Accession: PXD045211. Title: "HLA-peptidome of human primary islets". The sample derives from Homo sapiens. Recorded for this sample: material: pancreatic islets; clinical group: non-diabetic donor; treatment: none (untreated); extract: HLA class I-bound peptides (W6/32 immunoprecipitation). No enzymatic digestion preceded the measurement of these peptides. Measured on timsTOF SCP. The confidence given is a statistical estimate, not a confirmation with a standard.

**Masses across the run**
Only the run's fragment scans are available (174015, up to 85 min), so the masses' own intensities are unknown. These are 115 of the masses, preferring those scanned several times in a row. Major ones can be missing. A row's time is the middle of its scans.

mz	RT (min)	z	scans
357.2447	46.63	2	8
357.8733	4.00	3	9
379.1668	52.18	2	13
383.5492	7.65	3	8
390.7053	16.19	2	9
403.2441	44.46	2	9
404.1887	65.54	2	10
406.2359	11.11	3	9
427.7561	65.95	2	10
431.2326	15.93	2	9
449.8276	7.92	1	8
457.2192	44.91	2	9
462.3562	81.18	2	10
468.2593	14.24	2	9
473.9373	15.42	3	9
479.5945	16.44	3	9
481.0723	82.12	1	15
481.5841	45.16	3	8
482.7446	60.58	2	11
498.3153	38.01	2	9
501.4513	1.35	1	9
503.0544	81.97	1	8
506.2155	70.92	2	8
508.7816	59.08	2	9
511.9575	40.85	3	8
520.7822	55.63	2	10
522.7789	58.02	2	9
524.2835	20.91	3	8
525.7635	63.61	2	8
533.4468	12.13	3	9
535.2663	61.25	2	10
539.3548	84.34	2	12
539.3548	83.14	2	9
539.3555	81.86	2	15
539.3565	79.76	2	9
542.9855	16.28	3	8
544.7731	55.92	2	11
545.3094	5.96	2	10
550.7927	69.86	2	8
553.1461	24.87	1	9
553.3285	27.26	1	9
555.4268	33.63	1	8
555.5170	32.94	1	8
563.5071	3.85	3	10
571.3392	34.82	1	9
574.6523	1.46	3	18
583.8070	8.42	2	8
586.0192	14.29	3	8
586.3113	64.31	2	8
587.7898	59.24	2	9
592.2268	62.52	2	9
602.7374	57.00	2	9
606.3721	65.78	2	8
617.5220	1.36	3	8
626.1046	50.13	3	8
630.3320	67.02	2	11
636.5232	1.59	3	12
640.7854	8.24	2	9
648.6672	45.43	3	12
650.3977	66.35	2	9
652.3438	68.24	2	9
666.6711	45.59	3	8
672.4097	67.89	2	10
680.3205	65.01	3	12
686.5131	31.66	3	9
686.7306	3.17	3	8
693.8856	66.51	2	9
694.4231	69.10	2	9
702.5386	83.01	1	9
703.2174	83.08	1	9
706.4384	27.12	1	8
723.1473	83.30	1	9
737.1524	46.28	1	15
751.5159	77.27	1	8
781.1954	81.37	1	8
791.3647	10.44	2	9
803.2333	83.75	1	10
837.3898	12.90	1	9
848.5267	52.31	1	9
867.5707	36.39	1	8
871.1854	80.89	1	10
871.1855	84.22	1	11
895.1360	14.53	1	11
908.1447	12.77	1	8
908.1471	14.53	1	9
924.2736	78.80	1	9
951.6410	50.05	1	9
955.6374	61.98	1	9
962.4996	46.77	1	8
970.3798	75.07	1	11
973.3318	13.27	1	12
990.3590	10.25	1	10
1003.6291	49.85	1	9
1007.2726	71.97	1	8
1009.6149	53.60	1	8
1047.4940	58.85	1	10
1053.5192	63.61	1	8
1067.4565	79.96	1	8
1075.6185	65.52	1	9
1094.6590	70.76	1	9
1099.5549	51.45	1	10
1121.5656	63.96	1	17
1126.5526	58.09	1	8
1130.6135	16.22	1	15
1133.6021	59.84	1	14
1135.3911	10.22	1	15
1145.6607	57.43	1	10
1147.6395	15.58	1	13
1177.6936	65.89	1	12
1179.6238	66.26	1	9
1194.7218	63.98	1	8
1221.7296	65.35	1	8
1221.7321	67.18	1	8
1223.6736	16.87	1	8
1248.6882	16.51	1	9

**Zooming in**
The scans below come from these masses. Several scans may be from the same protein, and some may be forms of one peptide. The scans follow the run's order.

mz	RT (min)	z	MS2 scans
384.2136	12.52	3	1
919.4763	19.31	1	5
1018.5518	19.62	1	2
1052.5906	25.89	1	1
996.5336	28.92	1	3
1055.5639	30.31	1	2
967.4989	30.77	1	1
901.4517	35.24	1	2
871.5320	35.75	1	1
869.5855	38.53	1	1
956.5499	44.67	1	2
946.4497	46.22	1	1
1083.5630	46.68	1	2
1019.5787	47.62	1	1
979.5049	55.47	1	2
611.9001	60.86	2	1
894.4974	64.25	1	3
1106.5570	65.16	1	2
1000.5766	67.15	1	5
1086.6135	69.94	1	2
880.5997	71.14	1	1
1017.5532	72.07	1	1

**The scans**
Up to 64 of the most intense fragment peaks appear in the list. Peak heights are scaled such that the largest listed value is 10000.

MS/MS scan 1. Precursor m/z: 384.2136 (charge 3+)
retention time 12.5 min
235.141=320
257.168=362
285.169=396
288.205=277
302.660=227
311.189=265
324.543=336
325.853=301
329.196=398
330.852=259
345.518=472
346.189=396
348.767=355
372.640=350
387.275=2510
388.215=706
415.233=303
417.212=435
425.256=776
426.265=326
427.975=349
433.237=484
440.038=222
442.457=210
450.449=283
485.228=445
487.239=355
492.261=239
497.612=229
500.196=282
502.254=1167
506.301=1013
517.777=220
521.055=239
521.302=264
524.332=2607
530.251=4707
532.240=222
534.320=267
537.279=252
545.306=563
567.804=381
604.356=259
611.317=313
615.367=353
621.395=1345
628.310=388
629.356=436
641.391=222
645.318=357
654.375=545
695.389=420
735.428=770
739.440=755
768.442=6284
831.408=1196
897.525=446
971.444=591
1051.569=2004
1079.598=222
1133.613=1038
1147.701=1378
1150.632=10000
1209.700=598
Peak annotations: y3+ +IRV 387.275 | y4+ +H 524.332 | y5+ +P 621.395 | y5++ 311.189 | y6+ +N 735.428 | b2+ +RQ 285.169 | b4+ +MN 530.251 | y5-NH3+ 604.356 | a2+ 257.168 | a3+ 388.215 | a4+ 502.254 | precursor+ 1150.632
Putative peptide: RQMNPHIRV [99%]
From: Ubiquitin-like modifier-activating enzyme 1 (UBA1, P22314)

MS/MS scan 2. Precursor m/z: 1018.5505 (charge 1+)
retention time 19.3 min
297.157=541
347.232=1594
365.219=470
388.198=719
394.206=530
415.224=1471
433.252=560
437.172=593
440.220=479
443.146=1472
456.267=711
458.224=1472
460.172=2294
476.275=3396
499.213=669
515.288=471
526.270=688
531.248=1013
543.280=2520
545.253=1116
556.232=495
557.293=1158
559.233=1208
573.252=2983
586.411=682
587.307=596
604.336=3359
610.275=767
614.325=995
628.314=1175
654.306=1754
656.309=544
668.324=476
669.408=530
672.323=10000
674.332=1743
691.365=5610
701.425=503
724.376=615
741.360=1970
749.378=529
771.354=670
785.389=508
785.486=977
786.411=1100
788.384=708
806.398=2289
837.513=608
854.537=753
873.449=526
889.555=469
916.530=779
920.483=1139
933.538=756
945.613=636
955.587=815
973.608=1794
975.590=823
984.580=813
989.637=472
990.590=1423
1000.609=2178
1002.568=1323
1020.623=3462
Peak annotations: y3+ +LSK 347.232 | y4+ +E 476.275 | y5+ +Q 604.336 | y6+ +S 691.365 | y7+ +D 806.398 | b4+ 415.224 | b5+ +Q 543.280 | b6+ +E 672.323 | y5-NH3+ 587.307 | y6-NH3+ 674.332 | y7-H2O+ 788.384 | b6-H2O+ 654.306 | a5+ 515.288 | int. SQEL 458.224 | int. DSQE 460.172
Putative peptide: VIDSQELSK [99%]
From: Osteopontin (SPP1, P10451)

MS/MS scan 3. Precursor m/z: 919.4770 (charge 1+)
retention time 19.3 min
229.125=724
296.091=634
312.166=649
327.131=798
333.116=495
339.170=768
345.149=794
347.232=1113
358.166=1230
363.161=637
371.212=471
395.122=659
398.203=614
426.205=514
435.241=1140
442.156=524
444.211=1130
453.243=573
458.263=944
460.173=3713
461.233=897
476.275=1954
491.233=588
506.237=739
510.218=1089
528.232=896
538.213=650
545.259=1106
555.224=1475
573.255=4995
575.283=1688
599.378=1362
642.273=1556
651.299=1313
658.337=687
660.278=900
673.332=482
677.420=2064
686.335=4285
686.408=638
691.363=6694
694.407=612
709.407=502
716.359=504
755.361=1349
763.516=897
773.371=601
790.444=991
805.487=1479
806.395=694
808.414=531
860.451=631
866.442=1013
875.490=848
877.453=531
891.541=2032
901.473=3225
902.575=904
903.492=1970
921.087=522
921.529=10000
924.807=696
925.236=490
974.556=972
Relative to scan 2, this peptide measures about 99.07 Da lighter. Recurring here: scan 2's y3+, y4+, y6+ and y7+. Moved by the same mass: that scan's b5+ to 444.211 (b4+ here), b6+ to 573.255 (b5+ here).
Peak annotations: y3+ +LSK 347.232 | y4+ +E 476.275 | y6+ +SQ 691.363 | y7+ +D 806.395 | b4+ 444.211 | b5+ +E 573.255 | b6+ +L 686.335 | b7+ +S 773.371 | y4-H2O+ 458.263 | b4-H2O+ 426.205 | b7-H2O+ 755.361 | a5+ 545.259 | a6+ 658.337 | precursor-H2O+ 901.473 | int. DSQE 460.173
Putative peptide: IDSQELSK [70%]; LDQSEIKS [25%]
Different peptides fit this precursor.
From: Osteopontin (SPP1, P10451), if the peptide is right

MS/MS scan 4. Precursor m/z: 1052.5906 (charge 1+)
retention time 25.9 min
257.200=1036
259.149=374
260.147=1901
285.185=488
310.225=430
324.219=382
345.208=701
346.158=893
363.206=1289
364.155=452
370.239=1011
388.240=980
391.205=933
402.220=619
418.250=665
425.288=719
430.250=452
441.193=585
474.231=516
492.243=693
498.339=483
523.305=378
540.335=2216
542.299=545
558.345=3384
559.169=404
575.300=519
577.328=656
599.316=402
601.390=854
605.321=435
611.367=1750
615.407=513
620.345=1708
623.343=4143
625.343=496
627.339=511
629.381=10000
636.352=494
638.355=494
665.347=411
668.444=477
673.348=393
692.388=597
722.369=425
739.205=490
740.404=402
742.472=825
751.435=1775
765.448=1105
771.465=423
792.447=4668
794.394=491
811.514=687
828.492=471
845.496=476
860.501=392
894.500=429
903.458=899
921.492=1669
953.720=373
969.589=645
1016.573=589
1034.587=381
Peak annotations: y5+ 623.343 | y6+ +K 751.435 | b4+ 430.250 | b5+ +K 558.345 | b6+ +A 629.381 | b7+ +Y 792.447 | b8+ +E 921.492 | b5-H2O+ 540.335 | b6-H2O+ 611.367 | a6+ 601.390 | int. KK 257.200 | int. MK 260.147 | int. KAY 363.206 | int. AYE 364.155 | int. MKK 388.240 | int. KAYE 492.243
Putative peptide: GLMKKAYEL [50%]; GIMKKAYEL [50%]
Leucine and isoleucine cannot be told apart here.
From: Myocyte-specific enhancer factor 2A (MEF2A, Q02078) (or a close relative)

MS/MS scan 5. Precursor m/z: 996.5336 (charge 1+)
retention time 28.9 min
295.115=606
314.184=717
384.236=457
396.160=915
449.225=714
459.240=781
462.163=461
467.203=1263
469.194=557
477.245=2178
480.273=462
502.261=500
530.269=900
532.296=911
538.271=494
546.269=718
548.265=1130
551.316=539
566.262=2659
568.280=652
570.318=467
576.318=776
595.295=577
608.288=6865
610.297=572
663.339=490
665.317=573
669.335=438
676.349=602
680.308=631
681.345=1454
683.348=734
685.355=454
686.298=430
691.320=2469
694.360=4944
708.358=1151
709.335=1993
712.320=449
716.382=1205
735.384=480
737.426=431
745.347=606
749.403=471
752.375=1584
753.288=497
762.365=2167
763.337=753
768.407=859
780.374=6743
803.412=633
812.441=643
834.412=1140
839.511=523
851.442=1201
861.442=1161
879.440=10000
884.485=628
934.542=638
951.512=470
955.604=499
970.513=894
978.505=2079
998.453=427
Peak annotations: y6+ 683.348 | b3+ +GQK 314.184 | b4+ +Y 477.245 | b5+ +M 608.288 | b6+ +T 709.335 | b7+ +A 780.374 | b8+ +V 879.440 | b4-H2O+ 459.240 | b6-H2O+ 691.320 | b7-H2O+ 762.365 | b7-NH3+ 763.337 | b8-H2O+ 861.442 | a6+ 681.345 | a7+ 752.375 | a8+ 851.442 | precursor-H2O+ 978.505 | int. YM 295.115 | int. YMT 396.160 | int. YMTA 467.203
Putative peptide: GQKYMTAVV [99%]
From: Cytochrome b-245 light chain (CYBA, P13498)

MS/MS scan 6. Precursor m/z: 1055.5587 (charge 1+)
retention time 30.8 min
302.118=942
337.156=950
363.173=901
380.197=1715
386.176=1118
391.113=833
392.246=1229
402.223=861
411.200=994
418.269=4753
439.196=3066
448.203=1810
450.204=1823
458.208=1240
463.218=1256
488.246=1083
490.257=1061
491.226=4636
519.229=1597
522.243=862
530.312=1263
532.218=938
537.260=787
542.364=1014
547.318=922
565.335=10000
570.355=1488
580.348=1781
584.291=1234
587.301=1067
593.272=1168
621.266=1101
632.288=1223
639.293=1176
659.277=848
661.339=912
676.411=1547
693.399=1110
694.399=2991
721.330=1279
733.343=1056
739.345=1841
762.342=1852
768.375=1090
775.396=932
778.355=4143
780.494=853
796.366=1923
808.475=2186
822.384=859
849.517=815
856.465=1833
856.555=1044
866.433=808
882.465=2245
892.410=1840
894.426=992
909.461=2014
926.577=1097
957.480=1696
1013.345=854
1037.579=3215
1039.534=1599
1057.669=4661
Peak annotations: y4+ 418.269 | y5+ +F 565.335 | y6+ +Q 693.399 | y7+ +Y 856.465 | b3+ +AQY 363.173 | b4+ +Q 491.226 | b6+ +FT 739.345 | b7+ +G 796.366 | b8+ +I 909.461 | y5-H2O+ 547.318 | b5-NH3+ 621.266 | b6-H2O+ 721.330 | b7-H2O+ 778.355 | b8-NH3+ 892.410 | a7+ 768.375 | int. YQF 439.196
Putative peptide: AQYQFTGIK [99%]
From: ATP synthase F(0) complex subunit k, mitochondrial (ATP5MK, Q96IX5)

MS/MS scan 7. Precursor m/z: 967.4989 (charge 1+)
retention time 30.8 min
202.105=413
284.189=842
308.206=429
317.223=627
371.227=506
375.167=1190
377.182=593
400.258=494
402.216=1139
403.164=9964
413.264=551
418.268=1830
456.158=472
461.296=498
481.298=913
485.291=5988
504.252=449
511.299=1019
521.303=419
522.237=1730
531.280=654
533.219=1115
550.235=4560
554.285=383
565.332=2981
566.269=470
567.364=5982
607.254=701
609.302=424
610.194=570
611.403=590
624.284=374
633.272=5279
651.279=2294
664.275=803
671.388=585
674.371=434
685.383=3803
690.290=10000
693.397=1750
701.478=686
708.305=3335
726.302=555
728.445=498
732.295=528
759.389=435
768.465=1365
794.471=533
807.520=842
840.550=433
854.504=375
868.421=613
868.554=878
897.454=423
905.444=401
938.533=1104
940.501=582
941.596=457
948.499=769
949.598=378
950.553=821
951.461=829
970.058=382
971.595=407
Relative to scan 6, the neutral mass is about 88.06 Da lighter. Recurring here: scan 6's y4+, y5+ and y6+. Shifted by that mass: that scan's b4+ to 403.164 (b3+ here), b6+ to 651.279 (b5+ here), b7+ to 708.305 (b6+ here).
Peak annotations: y3+ +GIK 317.223 | y4+ +T 418.268 | y5+ +F 565.332 | y6+ +Q 693.397 | b3+ +(pyro)-QYQ 403.164 | b4+ +F 550.235 | b5+ +T 651.279 | b6+ +G 708.305 | y4-H2O+ 400.258 | b5-H2O+ 633.272 | b6-H2O+ 690.290 | a3+ 375.167 | a4+ 522.237 | int. QFT 377.182
Putative peptide: (pyro)-QYQFTGIK [99%]
From: ATP synthase F(0) complex subunit k, mitochondrial (ATP5MK, Q96IX5)

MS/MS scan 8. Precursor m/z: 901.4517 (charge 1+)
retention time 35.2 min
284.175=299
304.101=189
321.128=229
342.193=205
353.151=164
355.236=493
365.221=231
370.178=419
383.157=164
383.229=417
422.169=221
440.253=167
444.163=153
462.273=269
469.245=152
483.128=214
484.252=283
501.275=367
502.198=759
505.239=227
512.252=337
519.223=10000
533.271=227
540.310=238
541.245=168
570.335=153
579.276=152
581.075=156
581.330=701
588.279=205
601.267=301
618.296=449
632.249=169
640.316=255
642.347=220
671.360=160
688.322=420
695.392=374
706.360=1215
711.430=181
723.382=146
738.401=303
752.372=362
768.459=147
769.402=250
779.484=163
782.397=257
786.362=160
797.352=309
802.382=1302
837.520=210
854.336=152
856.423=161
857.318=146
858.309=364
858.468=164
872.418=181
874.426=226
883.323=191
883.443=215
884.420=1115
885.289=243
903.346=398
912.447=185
Peak annotations: y3+ +NGM 321.128 | y4+ +T 422.169 | y5+ +P 519.223 | y6+ +V 618.296 | y8+ +PS 802.382 | b4+ 383.229 | b6+ +PT 581.330 | b7+ +N 695.392 | b8+ +G 752.372 | y5-NH3+ 502.198 | y6-NH3+ 601.267 | y7-NH3+ 688.322 | b4-H2O+ 365.221 | b5-H2O+ 462.273 | a4+ 355.236 | precursor-H2O+ 883.443 | precursor-NH3+ 884.420 | int. PTNG 370.178
Putative peptide: VPSVPTNGM [99%]
From: Ubiquitin-like modifier-activating enzyme 1 (UBA1, P22314)

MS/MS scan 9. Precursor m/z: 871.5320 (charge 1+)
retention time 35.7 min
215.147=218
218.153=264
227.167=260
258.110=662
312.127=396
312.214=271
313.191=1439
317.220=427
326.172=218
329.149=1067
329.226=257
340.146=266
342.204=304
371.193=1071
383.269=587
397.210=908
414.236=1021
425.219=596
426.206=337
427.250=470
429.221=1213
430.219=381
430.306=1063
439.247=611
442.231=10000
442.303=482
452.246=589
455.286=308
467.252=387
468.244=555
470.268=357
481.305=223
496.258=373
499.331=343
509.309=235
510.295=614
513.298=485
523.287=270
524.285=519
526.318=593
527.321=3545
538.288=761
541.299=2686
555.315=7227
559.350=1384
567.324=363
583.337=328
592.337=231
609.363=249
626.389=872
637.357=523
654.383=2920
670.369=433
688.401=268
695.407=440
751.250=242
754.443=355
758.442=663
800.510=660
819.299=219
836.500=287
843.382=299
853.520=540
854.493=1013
Peak annotations: y2+ +KA 218.153 | y3+ +V 317.220 | y4+ +I 430.306 | y5+ +E 559.350 | y7+ +AQ 758.442 | b3+ +LAQ 313.191 | b4+ +E 442.231 | b5+ +I 555.315 | b6+ +V 654.383 | y6-NH3+ 670.369 | b5-NH3+ 538.288 | b6-NH3+ 637.357 | a4+ 414.236 | a5+ 527.321 | a6+ 626.389 | precursor-H2O+ 853.520 | precursor-NH3+ 854.493 | int. QE 258.110 | int. AQE 329.149 | int. EIV 342.204 | int. QEI 371.193 | int. QEIV 470.268
Putative peptide: LAQEIVKA [95%]
From: SUMO-activating enzyme subunit 1 (SAE1, Q9UBE0)

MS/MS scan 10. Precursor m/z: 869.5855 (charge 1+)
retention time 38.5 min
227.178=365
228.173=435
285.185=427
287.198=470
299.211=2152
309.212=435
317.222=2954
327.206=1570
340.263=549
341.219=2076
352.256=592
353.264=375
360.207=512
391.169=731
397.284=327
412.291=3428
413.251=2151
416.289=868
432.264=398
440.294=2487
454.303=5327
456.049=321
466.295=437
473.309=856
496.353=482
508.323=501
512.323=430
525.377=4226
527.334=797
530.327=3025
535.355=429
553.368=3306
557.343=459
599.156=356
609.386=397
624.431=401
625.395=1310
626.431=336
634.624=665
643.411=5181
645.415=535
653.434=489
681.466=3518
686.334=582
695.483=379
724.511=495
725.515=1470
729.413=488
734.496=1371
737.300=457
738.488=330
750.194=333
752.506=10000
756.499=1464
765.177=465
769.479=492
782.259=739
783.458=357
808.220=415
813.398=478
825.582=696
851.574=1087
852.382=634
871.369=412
Peak annotations: y3+ +KAV 317.222 | y4+ +V 416.289 | y5+ +G 473.309 | y6+ +G 530.327 | y7+ +L 643.411 | y8+ +I 756.499 | b2+ +II 227.178 | b3+ +L 340.263 | b4+ +G 397.284 | b5+ +G 454.303 | b6+ +V 553.368 | b7+ +K 681.466 | b8+ +A 752.506 | y3-H2O+ 299.211 | b6-H2O+ 535.355 | b8-H2O+ 734.496 | a6+ 525.377 | a8+ 724.511 | precursor-H2O+ 851.574 | int. VK 228.173 | int. LGGV 327.206 | int. ILGG 341.219
Putative peptide: IILGGVKAV [99%]
From: Ubiquitin-like modifier-activating enzyme 1 (UBA1, P22314)

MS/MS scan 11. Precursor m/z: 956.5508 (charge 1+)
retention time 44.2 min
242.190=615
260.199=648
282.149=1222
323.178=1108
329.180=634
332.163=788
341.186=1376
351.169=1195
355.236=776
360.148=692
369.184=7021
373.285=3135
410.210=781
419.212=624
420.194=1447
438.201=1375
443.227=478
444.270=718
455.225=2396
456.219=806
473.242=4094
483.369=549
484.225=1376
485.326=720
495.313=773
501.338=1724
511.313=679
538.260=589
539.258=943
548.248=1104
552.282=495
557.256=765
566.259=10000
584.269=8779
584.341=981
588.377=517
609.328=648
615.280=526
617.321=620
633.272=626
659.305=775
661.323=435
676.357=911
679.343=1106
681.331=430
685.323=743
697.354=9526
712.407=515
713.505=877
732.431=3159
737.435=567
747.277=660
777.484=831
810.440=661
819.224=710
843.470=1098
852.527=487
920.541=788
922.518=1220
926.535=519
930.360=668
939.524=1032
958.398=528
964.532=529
Peak annotations: y2+ +LK 260.199 | y3+ +L 373.285 | y4+ +Q 501.338 | y5+ +S 588.377 | y7+ +GS 732.431 | b3+ +(pyro)-QIG 282.149 | b4+ +S 369.184 | b5+ +S 456.219 | b6+ +Q 584.269 | b7+ +L 697.354 | b8+ +L 810.440 | y2-H2O+ 242.190 | b4-H2O+ 351.169 | b5-H2O+ 438.201 | b6-H2O+ 566.259 | b7-H2O+ 679.343 | a4+ 341.186 | precursor-NH3+ 939.524 | int. SQL 329.180 | int. QLL 355.236
Putative peptide: (pyro)-QIGSSQLLK [99%]
From: KAT8 regulatory NSL complex subunit 3 (KANSL3, Q9P2N6)

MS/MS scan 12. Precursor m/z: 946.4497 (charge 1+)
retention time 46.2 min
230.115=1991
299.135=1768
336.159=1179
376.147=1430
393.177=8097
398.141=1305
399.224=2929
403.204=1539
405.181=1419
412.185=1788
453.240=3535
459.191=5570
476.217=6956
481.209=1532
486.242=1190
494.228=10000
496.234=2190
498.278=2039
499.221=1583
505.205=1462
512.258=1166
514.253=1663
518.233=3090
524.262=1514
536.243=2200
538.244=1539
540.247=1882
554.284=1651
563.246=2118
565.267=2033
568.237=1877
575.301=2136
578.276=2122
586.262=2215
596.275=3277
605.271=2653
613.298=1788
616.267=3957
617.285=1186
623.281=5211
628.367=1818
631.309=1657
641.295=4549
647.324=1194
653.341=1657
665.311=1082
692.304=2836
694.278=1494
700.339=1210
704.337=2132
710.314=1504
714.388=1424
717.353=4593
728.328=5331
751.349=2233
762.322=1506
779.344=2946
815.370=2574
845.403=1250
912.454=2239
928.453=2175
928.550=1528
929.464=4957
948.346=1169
Peak annotations: y4+ 453.240 | y5+ +T 554.284 | y6+ +Y 717.353 | y7+ +Q 845.403 | b2+ +TQ 230.115 | b3+ +Y 393.177 | b4+ +T 494.228 | b5+ +F 641.295 | b6+ +S 728.328 | b7+ +S 815.370 | b4-H2O+ 476.217 | b5-H2O+ 623.281 | b6-H2O+ 710.314 | a5+ 613.298 | a6+ 700.339 | precursor-H2O+ 928.453 | int. TFS 336.159 | int. YTF 412.185 | int. YTFS 499.221 | int. QYTF 540.247
Putative peptide: TQYTFSSI [99%]
From: FACT complex subunit SSRP1 (SSRP1, Q08945)

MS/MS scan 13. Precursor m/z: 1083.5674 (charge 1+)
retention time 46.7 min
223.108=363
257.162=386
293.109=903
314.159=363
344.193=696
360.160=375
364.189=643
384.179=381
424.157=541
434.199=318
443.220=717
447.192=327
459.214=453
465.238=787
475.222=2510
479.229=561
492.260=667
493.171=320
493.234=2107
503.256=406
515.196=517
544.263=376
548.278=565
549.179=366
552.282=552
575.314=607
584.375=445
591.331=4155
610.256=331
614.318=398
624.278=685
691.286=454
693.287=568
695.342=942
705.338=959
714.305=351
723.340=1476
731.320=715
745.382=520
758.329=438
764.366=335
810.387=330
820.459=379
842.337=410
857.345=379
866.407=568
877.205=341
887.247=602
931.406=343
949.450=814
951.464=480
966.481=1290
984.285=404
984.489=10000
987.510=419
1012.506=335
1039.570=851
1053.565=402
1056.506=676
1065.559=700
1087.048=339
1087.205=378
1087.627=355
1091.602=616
Peak annotations: y5+ 591.331 | b3+ +SLY 364.189 | b4+ +E 493.234 | b5+ +M 624.278 | b6+ +V 723.340 | b7+ +S 810.387 | b8+ +R 966.481 | y7-NH3+ 866.407 | b4-H2O+ 475.222 | b6-H2O+ 705.338 | b8-NH3+ 949.450 | a4+ 465.238 | a6+ 695.342 | precursor-H2O+ 1065.559 | int. EMV 360.160 | int. YEM 424.157 | int. EMVS 447.192
Putative peptide: SLYEMVSRV [95%]
From: FACT complex subunit SSRP1 (SSRP1, Q08945)

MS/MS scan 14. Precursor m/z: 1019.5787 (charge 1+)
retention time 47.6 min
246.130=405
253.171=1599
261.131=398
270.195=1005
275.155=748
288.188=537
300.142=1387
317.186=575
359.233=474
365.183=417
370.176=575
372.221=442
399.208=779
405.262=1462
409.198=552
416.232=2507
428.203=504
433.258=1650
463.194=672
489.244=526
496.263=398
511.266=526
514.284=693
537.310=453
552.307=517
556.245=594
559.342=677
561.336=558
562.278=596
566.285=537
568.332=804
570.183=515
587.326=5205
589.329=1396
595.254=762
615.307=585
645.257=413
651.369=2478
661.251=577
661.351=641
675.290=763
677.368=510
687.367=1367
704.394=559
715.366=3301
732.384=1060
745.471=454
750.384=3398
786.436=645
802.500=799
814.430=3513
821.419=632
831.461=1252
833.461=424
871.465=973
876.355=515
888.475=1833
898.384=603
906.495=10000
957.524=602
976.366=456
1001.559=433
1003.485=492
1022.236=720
Peak annotations: y3+ +VGL 288.188 | y4+ +A 359.233 | y6+ +PM 587.326 | y7+ +Y 750.384 | y8+ +R 906.495 | b2+ +LR 270.195 | b3+ +Y 433.258 | b5+ +PM 661.351 | b6+ +A 732.384 | b7+ +V 831.461 | b8+ +G 888.475 | b6-NH3+ 715.366 | b7-NH3+ 814.430 | b8-NH3+ 871.465 | a3+ 405.262 | a6+ 704.394 | precursor-H2O+ 1001.559 | int. PMA 300.142 | int. PMAV 399.208
Putative peptide: LRYPMAVGL [99%]
From: Large ribosomal subunit protein eL36 (RPL36, Q9Y3U8)

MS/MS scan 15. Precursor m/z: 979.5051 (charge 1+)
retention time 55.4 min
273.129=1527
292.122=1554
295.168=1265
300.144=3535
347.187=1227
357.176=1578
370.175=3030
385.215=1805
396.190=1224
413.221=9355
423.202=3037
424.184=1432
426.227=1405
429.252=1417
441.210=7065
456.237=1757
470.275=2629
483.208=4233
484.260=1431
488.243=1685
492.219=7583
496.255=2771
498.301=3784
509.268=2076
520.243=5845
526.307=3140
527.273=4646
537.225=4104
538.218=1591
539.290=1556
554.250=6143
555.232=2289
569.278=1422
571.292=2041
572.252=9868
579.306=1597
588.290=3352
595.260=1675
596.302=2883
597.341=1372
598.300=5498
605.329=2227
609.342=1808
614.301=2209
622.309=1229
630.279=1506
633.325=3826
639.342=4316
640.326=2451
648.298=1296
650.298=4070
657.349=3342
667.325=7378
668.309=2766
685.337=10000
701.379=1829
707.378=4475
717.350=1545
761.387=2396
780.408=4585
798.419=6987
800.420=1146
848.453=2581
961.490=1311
Peak annotations: y2+ +LY 295.168 | y4+ +ML 539.290 | y6+ +PA 707.378 | b4+ 370.175 | b5+ +A 441.210 | b6+ +M 572.252 | b7+ +L 685.337 | b8+ +L 798.419 | b5-H2O+ 423.202 | b5-NH3+ 424.184 | b6-H2O+ 554.250 | b6-NH3+ 555.232 | b7-H2O+ 667.325 | b7-NH3+ 668.309 | b8-H2O+ 780.408 | a5+ 413.221 | a7+ 657.349 | precursor-H2O+ 961.490 | int. PAM 300.144 | int. AMLL 429.252 | int. PAMLL 526.307
Putative peptide: ASNPAMLLY [99%]
From: Cysteine-rich protein 2-binding protein (KAT14, Q9H8E8)

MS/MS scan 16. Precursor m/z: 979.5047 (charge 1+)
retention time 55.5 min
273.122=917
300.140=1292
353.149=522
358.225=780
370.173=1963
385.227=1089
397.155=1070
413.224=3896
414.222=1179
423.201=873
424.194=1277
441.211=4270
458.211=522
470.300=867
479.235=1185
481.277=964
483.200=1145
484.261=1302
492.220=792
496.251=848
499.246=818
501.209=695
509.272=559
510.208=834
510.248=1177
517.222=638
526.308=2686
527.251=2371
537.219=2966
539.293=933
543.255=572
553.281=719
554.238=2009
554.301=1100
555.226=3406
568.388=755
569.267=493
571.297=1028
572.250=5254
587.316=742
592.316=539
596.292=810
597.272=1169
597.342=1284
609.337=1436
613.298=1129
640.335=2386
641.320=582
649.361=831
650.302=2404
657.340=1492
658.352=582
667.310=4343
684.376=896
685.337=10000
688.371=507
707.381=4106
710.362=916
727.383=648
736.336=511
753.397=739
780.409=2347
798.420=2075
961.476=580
Same precursor as scan 15 and at about the same time. The peaks in common include scan 15's b4+, b5+, b6+, b7+, b8+, y4+ and y6+.
Peak annotations: y4+ 539.293 | y6+ +PA 707.381 | b3+ +ASN 273.122 | b4+ +P 370.173 | b5+ +A 441.211 | b6+ +M 572.250 | b7+ +L 685.337 | b8+ +L 798.420 | b4-NH3+ 353.149 | b5-H2O+ 423.201 | b6-H2O+ 554.238 | b6-NH3+ 555.226 | b8-H2O+ 780.409 | a7+ 657.340 | precursor-H2O+ 961.476 | int. PAM 300.140 | int. PAML 413.224 | int. PAMLL 526.308 | int. PAML M+1 414.222 | a7+ M+1 658.352
Putative peptide: ASNPAMLLY [99%]
From: Cysteine-rich protein 2-binding protein (KAT14, Q9H8E8)

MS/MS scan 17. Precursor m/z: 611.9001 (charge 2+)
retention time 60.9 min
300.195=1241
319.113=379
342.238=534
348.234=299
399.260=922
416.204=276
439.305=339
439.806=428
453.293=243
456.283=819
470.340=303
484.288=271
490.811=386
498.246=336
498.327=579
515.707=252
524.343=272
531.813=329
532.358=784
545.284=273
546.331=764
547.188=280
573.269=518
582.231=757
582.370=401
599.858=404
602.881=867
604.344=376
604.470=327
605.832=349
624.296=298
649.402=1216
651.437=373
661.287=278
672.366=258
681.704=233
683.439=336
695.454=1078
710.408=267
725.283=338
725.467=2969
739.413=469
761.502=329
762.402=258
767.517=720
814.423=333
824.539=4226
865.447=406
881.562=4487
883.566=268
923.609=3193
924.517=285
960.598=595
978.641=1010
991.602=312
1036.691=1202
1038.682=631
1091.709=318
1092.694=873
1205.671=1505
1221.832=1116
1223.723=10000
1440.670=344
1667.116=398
Peak annotations: y3+ +PLI 342.238 | y4+ +N 456.283 | y6+ +LR 725.467 | y7+ +V 824.539 | y8+ +V 923.609 | y9+ +I 1036.691 | b3+ +SVI 300.195 | b4+ +V 399.260 | b5+ +V 498.327 | b7+ +LR 767.517 | b8+ +N 881.562 | b10+ +PL 1091.709 | b9-H2O+ 960.598 | a5+ 470.340 | precursor-H2O++ 602.881
Putative peptide: SVIVVLRNPLI [99%]
From: Small nuclear ribonucleoprotein Sm D2 (SNRPD2, P62316)

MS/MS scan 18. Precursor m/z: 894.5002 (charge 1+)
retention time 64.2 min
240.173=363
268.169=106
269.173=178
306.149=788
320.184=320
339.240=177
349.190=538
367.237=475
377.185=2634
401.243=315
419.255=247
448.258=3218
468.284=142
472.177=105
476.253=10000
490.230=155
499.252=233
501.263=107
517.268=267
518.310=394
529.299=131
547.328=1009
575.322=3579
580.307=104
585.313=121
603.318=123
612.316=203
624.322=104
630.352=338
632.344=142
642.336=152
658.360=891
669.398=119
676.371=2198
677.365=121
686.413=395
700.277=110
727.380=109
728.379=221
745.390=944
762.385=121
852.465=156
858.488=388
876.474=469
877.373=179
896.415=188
Peak annotations: y3+ +TSL 320.184 | y4+ +V 419.255 | y7+ +PAV 686.413 | b3+ +(pyro)-QPP 306.149 | b4+ +A 377.185 | b5+ +V 476.253 | b6+ +V 575.322 | b7+ +T 676.371 | y4-H2O+ 401.243 | b7-H2O+ 658.360 | b8-H2O+ 745.390 | a4+ 349.190 | a5+ 448.258 | a6+ 547.328 | int. PAV 268.169 | int. PAVV 367.237 | int. PAVVT 468.284 | b7+ M+1 677.365
Putative peptide: (pyro)-QPPAVVTSL [98%]
From: LLGL scribble cell polarity complex component 2 (LLGL2, Q6P1M3)

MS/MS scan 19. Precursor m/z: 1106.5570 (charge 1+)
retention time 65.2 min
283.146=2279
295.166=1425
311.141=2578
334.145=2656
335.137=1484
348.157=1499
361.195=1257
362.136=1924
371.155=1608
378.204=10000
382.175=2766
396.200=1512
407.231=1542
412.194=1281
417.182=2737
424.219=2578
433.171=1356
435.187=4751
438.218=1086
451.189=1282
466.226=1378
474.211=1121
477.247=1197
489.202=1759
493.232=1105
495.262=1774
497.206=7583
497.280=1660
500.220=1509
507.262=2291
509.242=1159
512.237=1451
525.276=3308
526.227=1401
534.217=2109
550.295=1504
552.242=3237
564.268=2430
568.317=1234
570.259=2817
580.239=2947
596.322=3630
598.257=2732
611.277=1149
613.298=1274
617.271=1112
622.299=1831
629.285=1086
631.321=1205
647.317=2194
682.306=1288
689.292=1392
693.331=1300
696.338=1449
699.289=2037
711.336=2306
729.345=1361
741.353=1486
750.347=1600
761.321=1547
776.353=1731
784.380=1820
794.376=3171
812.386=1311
Peak annotations: y2+ +YL 295.166 | y6+ 729.345 | b3+ +TLY 378.204 | b4+ +F 525.276 | b6+ +AD 711.336 | b7+ +T 812.386 | y4-H2O+ 493.232 | y5-H2O+ 564.268 | b4-H2O+ 507.262 | b6-H2O+ 693.331 | b7-H2O+ 794.376 | a4+ 497.280 | a7+ 784.380 | int. FAD 334.145 | int. YFA 382.175 | int. LYF 424.219 | int. FADT 435.187 | int. ADTY 451.189 | int. LYFA 495.262 | int. YFAD 497.206
Putative peptide: TLYFADTYL [95%]
From: LLGL scribble cell polarity complex component 2 (LLGL2, Q6P1M3)

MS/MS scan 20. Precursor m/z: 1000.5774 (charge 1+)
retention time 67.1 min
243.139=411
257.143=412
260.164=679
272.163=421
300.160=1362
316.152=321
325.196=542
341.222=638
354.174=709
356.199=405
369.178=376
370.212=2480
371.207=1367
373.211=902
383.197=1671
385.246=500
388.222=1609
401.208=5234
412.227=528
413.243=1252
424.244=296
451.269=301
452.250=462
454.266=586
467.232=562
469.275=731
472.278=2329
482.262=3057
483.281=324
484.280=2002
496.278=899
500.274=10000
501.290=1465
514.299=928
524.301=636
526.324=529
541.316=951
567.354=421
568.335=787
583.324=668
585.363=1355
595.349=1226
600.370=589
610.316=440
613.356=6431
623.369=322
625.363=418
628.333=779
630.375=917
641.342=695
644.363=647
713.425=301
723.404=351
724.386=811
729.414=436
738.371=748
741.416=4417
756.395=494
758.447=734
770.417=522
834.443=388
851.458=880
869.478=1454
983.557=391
Peak annotations: y2+ +QL 260.164 | y3+ +Q 388.222 | y5+ +VL 600.370 | y6+ +E 729.414 | b3+ +SLA 272.163 | b4+ +E 401.208 | b5+ +V 500.274 | b6+ +L 613.356 | b7+ +Q 741.416 | b8+ +Q 869.478 | y3-H2O+ 370.212 | y4-NH3+ 484.280 | b4-H2O+ 383.197 | b5-H2O+ 482.262 | b6-H2O+ 595.349 | b7-H2O+ 723.404 | b7-NH3+ 724.386 | b8-H2O+ 851.458 | a4+ 373.211 | a5+ 472.278 | a6+ 585.363 | a7+ 713.425 | precursor-NH3+ 983.557 | int. AEV 300.160 | int. VLQ 341.222 | int. LAEV 413.243 | int. VLQQ 469.275
Putative peptide: SLAEVLQQL [99%]
From: All-trans-retinol 13,14-reductase (RETSAT, Q6NUM9)

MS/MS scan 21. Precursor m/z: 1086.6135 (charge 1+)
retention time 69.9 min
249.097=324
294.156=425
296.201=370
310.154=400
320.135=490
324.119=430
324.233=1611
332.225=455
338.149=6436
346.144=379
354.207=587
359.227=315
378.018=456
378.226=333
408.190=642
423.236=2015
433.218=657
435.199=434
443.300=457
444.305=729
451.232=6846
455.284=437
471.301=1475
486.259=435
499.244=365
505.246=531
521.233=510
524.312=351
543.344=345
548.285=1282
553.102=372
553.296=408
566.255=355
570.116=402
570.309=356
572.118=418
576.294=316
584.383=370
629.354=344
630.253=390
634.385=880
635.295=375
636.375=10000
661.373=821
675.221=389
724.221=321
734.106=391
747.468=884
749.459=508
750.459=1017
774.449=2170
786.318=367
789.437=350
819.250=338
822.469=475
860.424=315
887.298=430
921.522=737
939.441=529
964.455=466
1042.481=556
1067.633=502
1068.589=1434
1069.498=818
Peak annotations: y5+ 636.375 | y6+ +I 749.459 | b3+ +AEH 338.149 | b4+ +I 451.232 | b5+ +P 548.285 | b6+ +L 661.373 | b7+ +L 774.449 | b8+ +F 921.522 | b4-H2O+ 433.218 | a3+ 310.154 | a4+ 423.236 | precursor-H2O+ 1068.589 | int. IPL 324.233 | int. PLLF 471.301
Putative peptide: AEHIPLLFF [99%]
From: All-trans-retinol 13,14-reductase (RETSAT, Q6NUM9)

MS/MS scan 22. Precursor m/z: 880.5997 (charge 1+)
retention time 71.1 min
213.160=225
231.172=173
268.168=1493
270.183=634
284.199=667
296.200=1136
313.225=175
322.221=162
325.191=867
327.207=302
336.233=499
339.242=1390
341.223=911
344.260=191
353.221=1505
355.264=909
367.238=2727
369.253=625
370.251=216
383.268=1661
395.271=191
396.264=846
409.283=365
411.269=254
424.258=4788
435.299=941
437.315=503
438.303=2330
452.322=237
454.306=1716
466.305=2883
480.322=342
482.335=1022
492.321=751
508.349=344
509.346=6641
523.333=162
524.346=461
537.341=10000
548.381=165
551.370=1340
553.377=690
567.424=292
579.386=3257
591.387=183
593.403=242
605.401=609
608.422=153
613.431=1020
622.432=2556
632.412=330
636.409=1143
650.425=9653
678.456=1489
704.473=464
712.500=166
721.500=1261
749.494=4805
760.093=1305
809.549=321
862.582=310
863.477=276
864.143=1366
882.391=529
Peak annotations: y2+ +VL 231.172 | y3+ +L 344.260 | y6+ +VGI 613.431 | y7+ +V 712.500 | y8+ +P 809.549 | b3+ +APV 268.168 | b4+ +V 367.238 | b5+ +G 424.258 | b6+ +I 537.341 | b7+ +L 650.425 | b8+ +V 749.494 | y2-H2O+ 213.160 | b7-H2O+ 632.412 | a4+ 339.242 | a5+ 396.264 | a6+ 509.346 | a7+ 622.432 | a8+ 721.500 | precursor-H2O+ 862.582 | int. VGI 270.183 | int. GIL 284.199 | int. PVV 296.200 | int. PVVG 353.221 | int. VVGI 369.253 | int. VGIL 383.268 | int. PVVGI 466.305 | int. PVVGIL 579.386 | int. VVGI M+1 370.251
Putative peptide: APVVGILVL [95%]
From: LLGL scribble cell polarity complex component 2 (LLGL2, Q6P1M3)

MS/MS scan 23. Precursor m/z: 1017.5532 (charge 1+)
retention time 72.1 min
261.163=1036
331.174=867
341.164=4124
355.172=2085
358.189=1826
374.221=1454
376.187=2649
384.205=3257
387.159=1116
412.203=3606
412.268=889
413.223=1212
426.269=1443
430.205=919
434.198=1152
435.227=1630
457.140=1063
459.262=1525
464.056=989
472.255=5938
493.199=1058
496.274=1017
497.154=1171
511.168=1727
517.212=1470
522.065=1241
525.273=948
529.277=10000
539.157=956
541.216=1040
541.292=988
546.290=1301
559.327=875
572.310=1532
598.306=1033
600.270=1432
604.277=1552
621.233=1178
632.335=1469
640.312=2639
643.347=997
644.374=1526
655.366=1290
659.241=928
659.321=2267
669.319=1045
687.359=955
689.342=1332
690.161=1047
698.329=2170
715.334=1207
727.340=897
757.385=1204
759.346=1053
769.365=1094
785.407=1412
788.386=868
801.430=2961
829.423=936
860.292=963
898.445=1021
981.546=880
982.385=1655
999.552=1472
Peak annotations: y4+ 472.255 | y5+ +G 529.277 | y7+ +DL 757.385 | b2+ +FL 261.163 | b3+ +D 376.187 | b5+ +LG 546.290 | b6+ +P 643.347 | b7+ +W 829.423 | a7+ 801.430 | int. GPW 341.164 | int. PWA 355.172 | int. GPWA 412.203
Putative peptide: FLDLGPWAV [99%]
From: Regulatory-associated protein of mTOR (RPTOR, Q8N122)

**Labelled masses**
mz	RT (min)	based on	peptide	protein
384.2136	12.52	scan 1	RQMNPHIRV	UBA1
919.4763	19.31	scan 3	IDSQELSK (uncertain)	SPP1, if the peptide is right
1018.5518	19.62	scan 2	VIDSQELSK	SPP1
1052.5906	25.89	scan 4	GLMKKAYEL (I or L uncertain)	MEF2A (or a close relative)
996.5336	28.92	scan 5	GQKYMTAVV	CYBA
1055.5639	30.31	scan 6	AQYQFTGIK	ATP5MK
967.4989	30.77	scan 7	(pyro)-QYQFTGIK	ATP5MK
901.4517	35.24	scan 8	VPSVPTNGM	UBA1
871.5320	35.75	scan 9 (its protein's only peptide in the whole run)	LAQEIVKA	SAE1 (rests on one peptide)
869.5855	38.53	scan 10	IILGGVKAV	UBA1
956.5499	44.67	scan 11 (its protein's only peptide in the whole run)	(pyro)-QIGSSQLLK	KANSL3 (rests on one peptide)
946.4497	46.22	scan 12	TQYTFSSI	SSRP1
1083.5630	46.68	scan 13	SLYEMVSRV	SSRP1
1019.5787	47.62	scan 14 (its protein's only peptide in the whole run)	LRYPMAVGL	RPL36 (rests on one peptide)
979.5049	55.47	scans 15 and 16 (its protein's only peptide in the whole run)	ASNPAMLLY	KAT14 (rests on one peptide)
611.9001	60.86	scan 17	SVIVVLRNPLI	SNRPD2
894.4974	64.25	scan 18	(pyro)-QPPAVVTSL	LLGL2
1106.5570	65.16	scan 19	TLYFADTYL	LLGL2
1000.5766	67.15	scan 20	SLAEVLQQL	RETSAT
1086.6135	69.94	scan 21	AEHIPLLFF	RETSAT
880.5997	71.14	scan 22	APVVGILVL	LLGL2
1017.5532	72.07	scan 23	FLDLGPWAV	RPTOR

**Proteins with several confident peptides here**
- Scans 1, 8 and 10: 3 peptides of Ubiquitin-like modifier-activating enzyme 1 (UBA1, P22314). These scans cover residues 33-41, 91-99 and 537-545 of its 1058 residues.
- Scans 6 and 7: 2 peptides of ATP synthase F(0) complex subunit k, mitochondrial (ATP5MK, Q96IX5). These scans cover residues 8-16 of its 58 residues.
- Scans 12 and 13: 2 peptides of FACT complex subunit SSRP1 (SSRP1, Q08945). These scans cover residues 309-317 and 399-406 of its 709 residues.
- Scans 18, 19 and 22: 3 peptides of LLGL scribble cell polarity complex component 2 (LLGL2, Q6P1M3). These scans cover residues 586-594, 715-723 and 774-782 of its 1020 residues.
- Scans 20 and 21: 2 peptides of All-trans-retinol 13,14-reductase (RETSAT, Q6NUM9). These scans cover residues 241-249 and 432-440 of its 610 residues.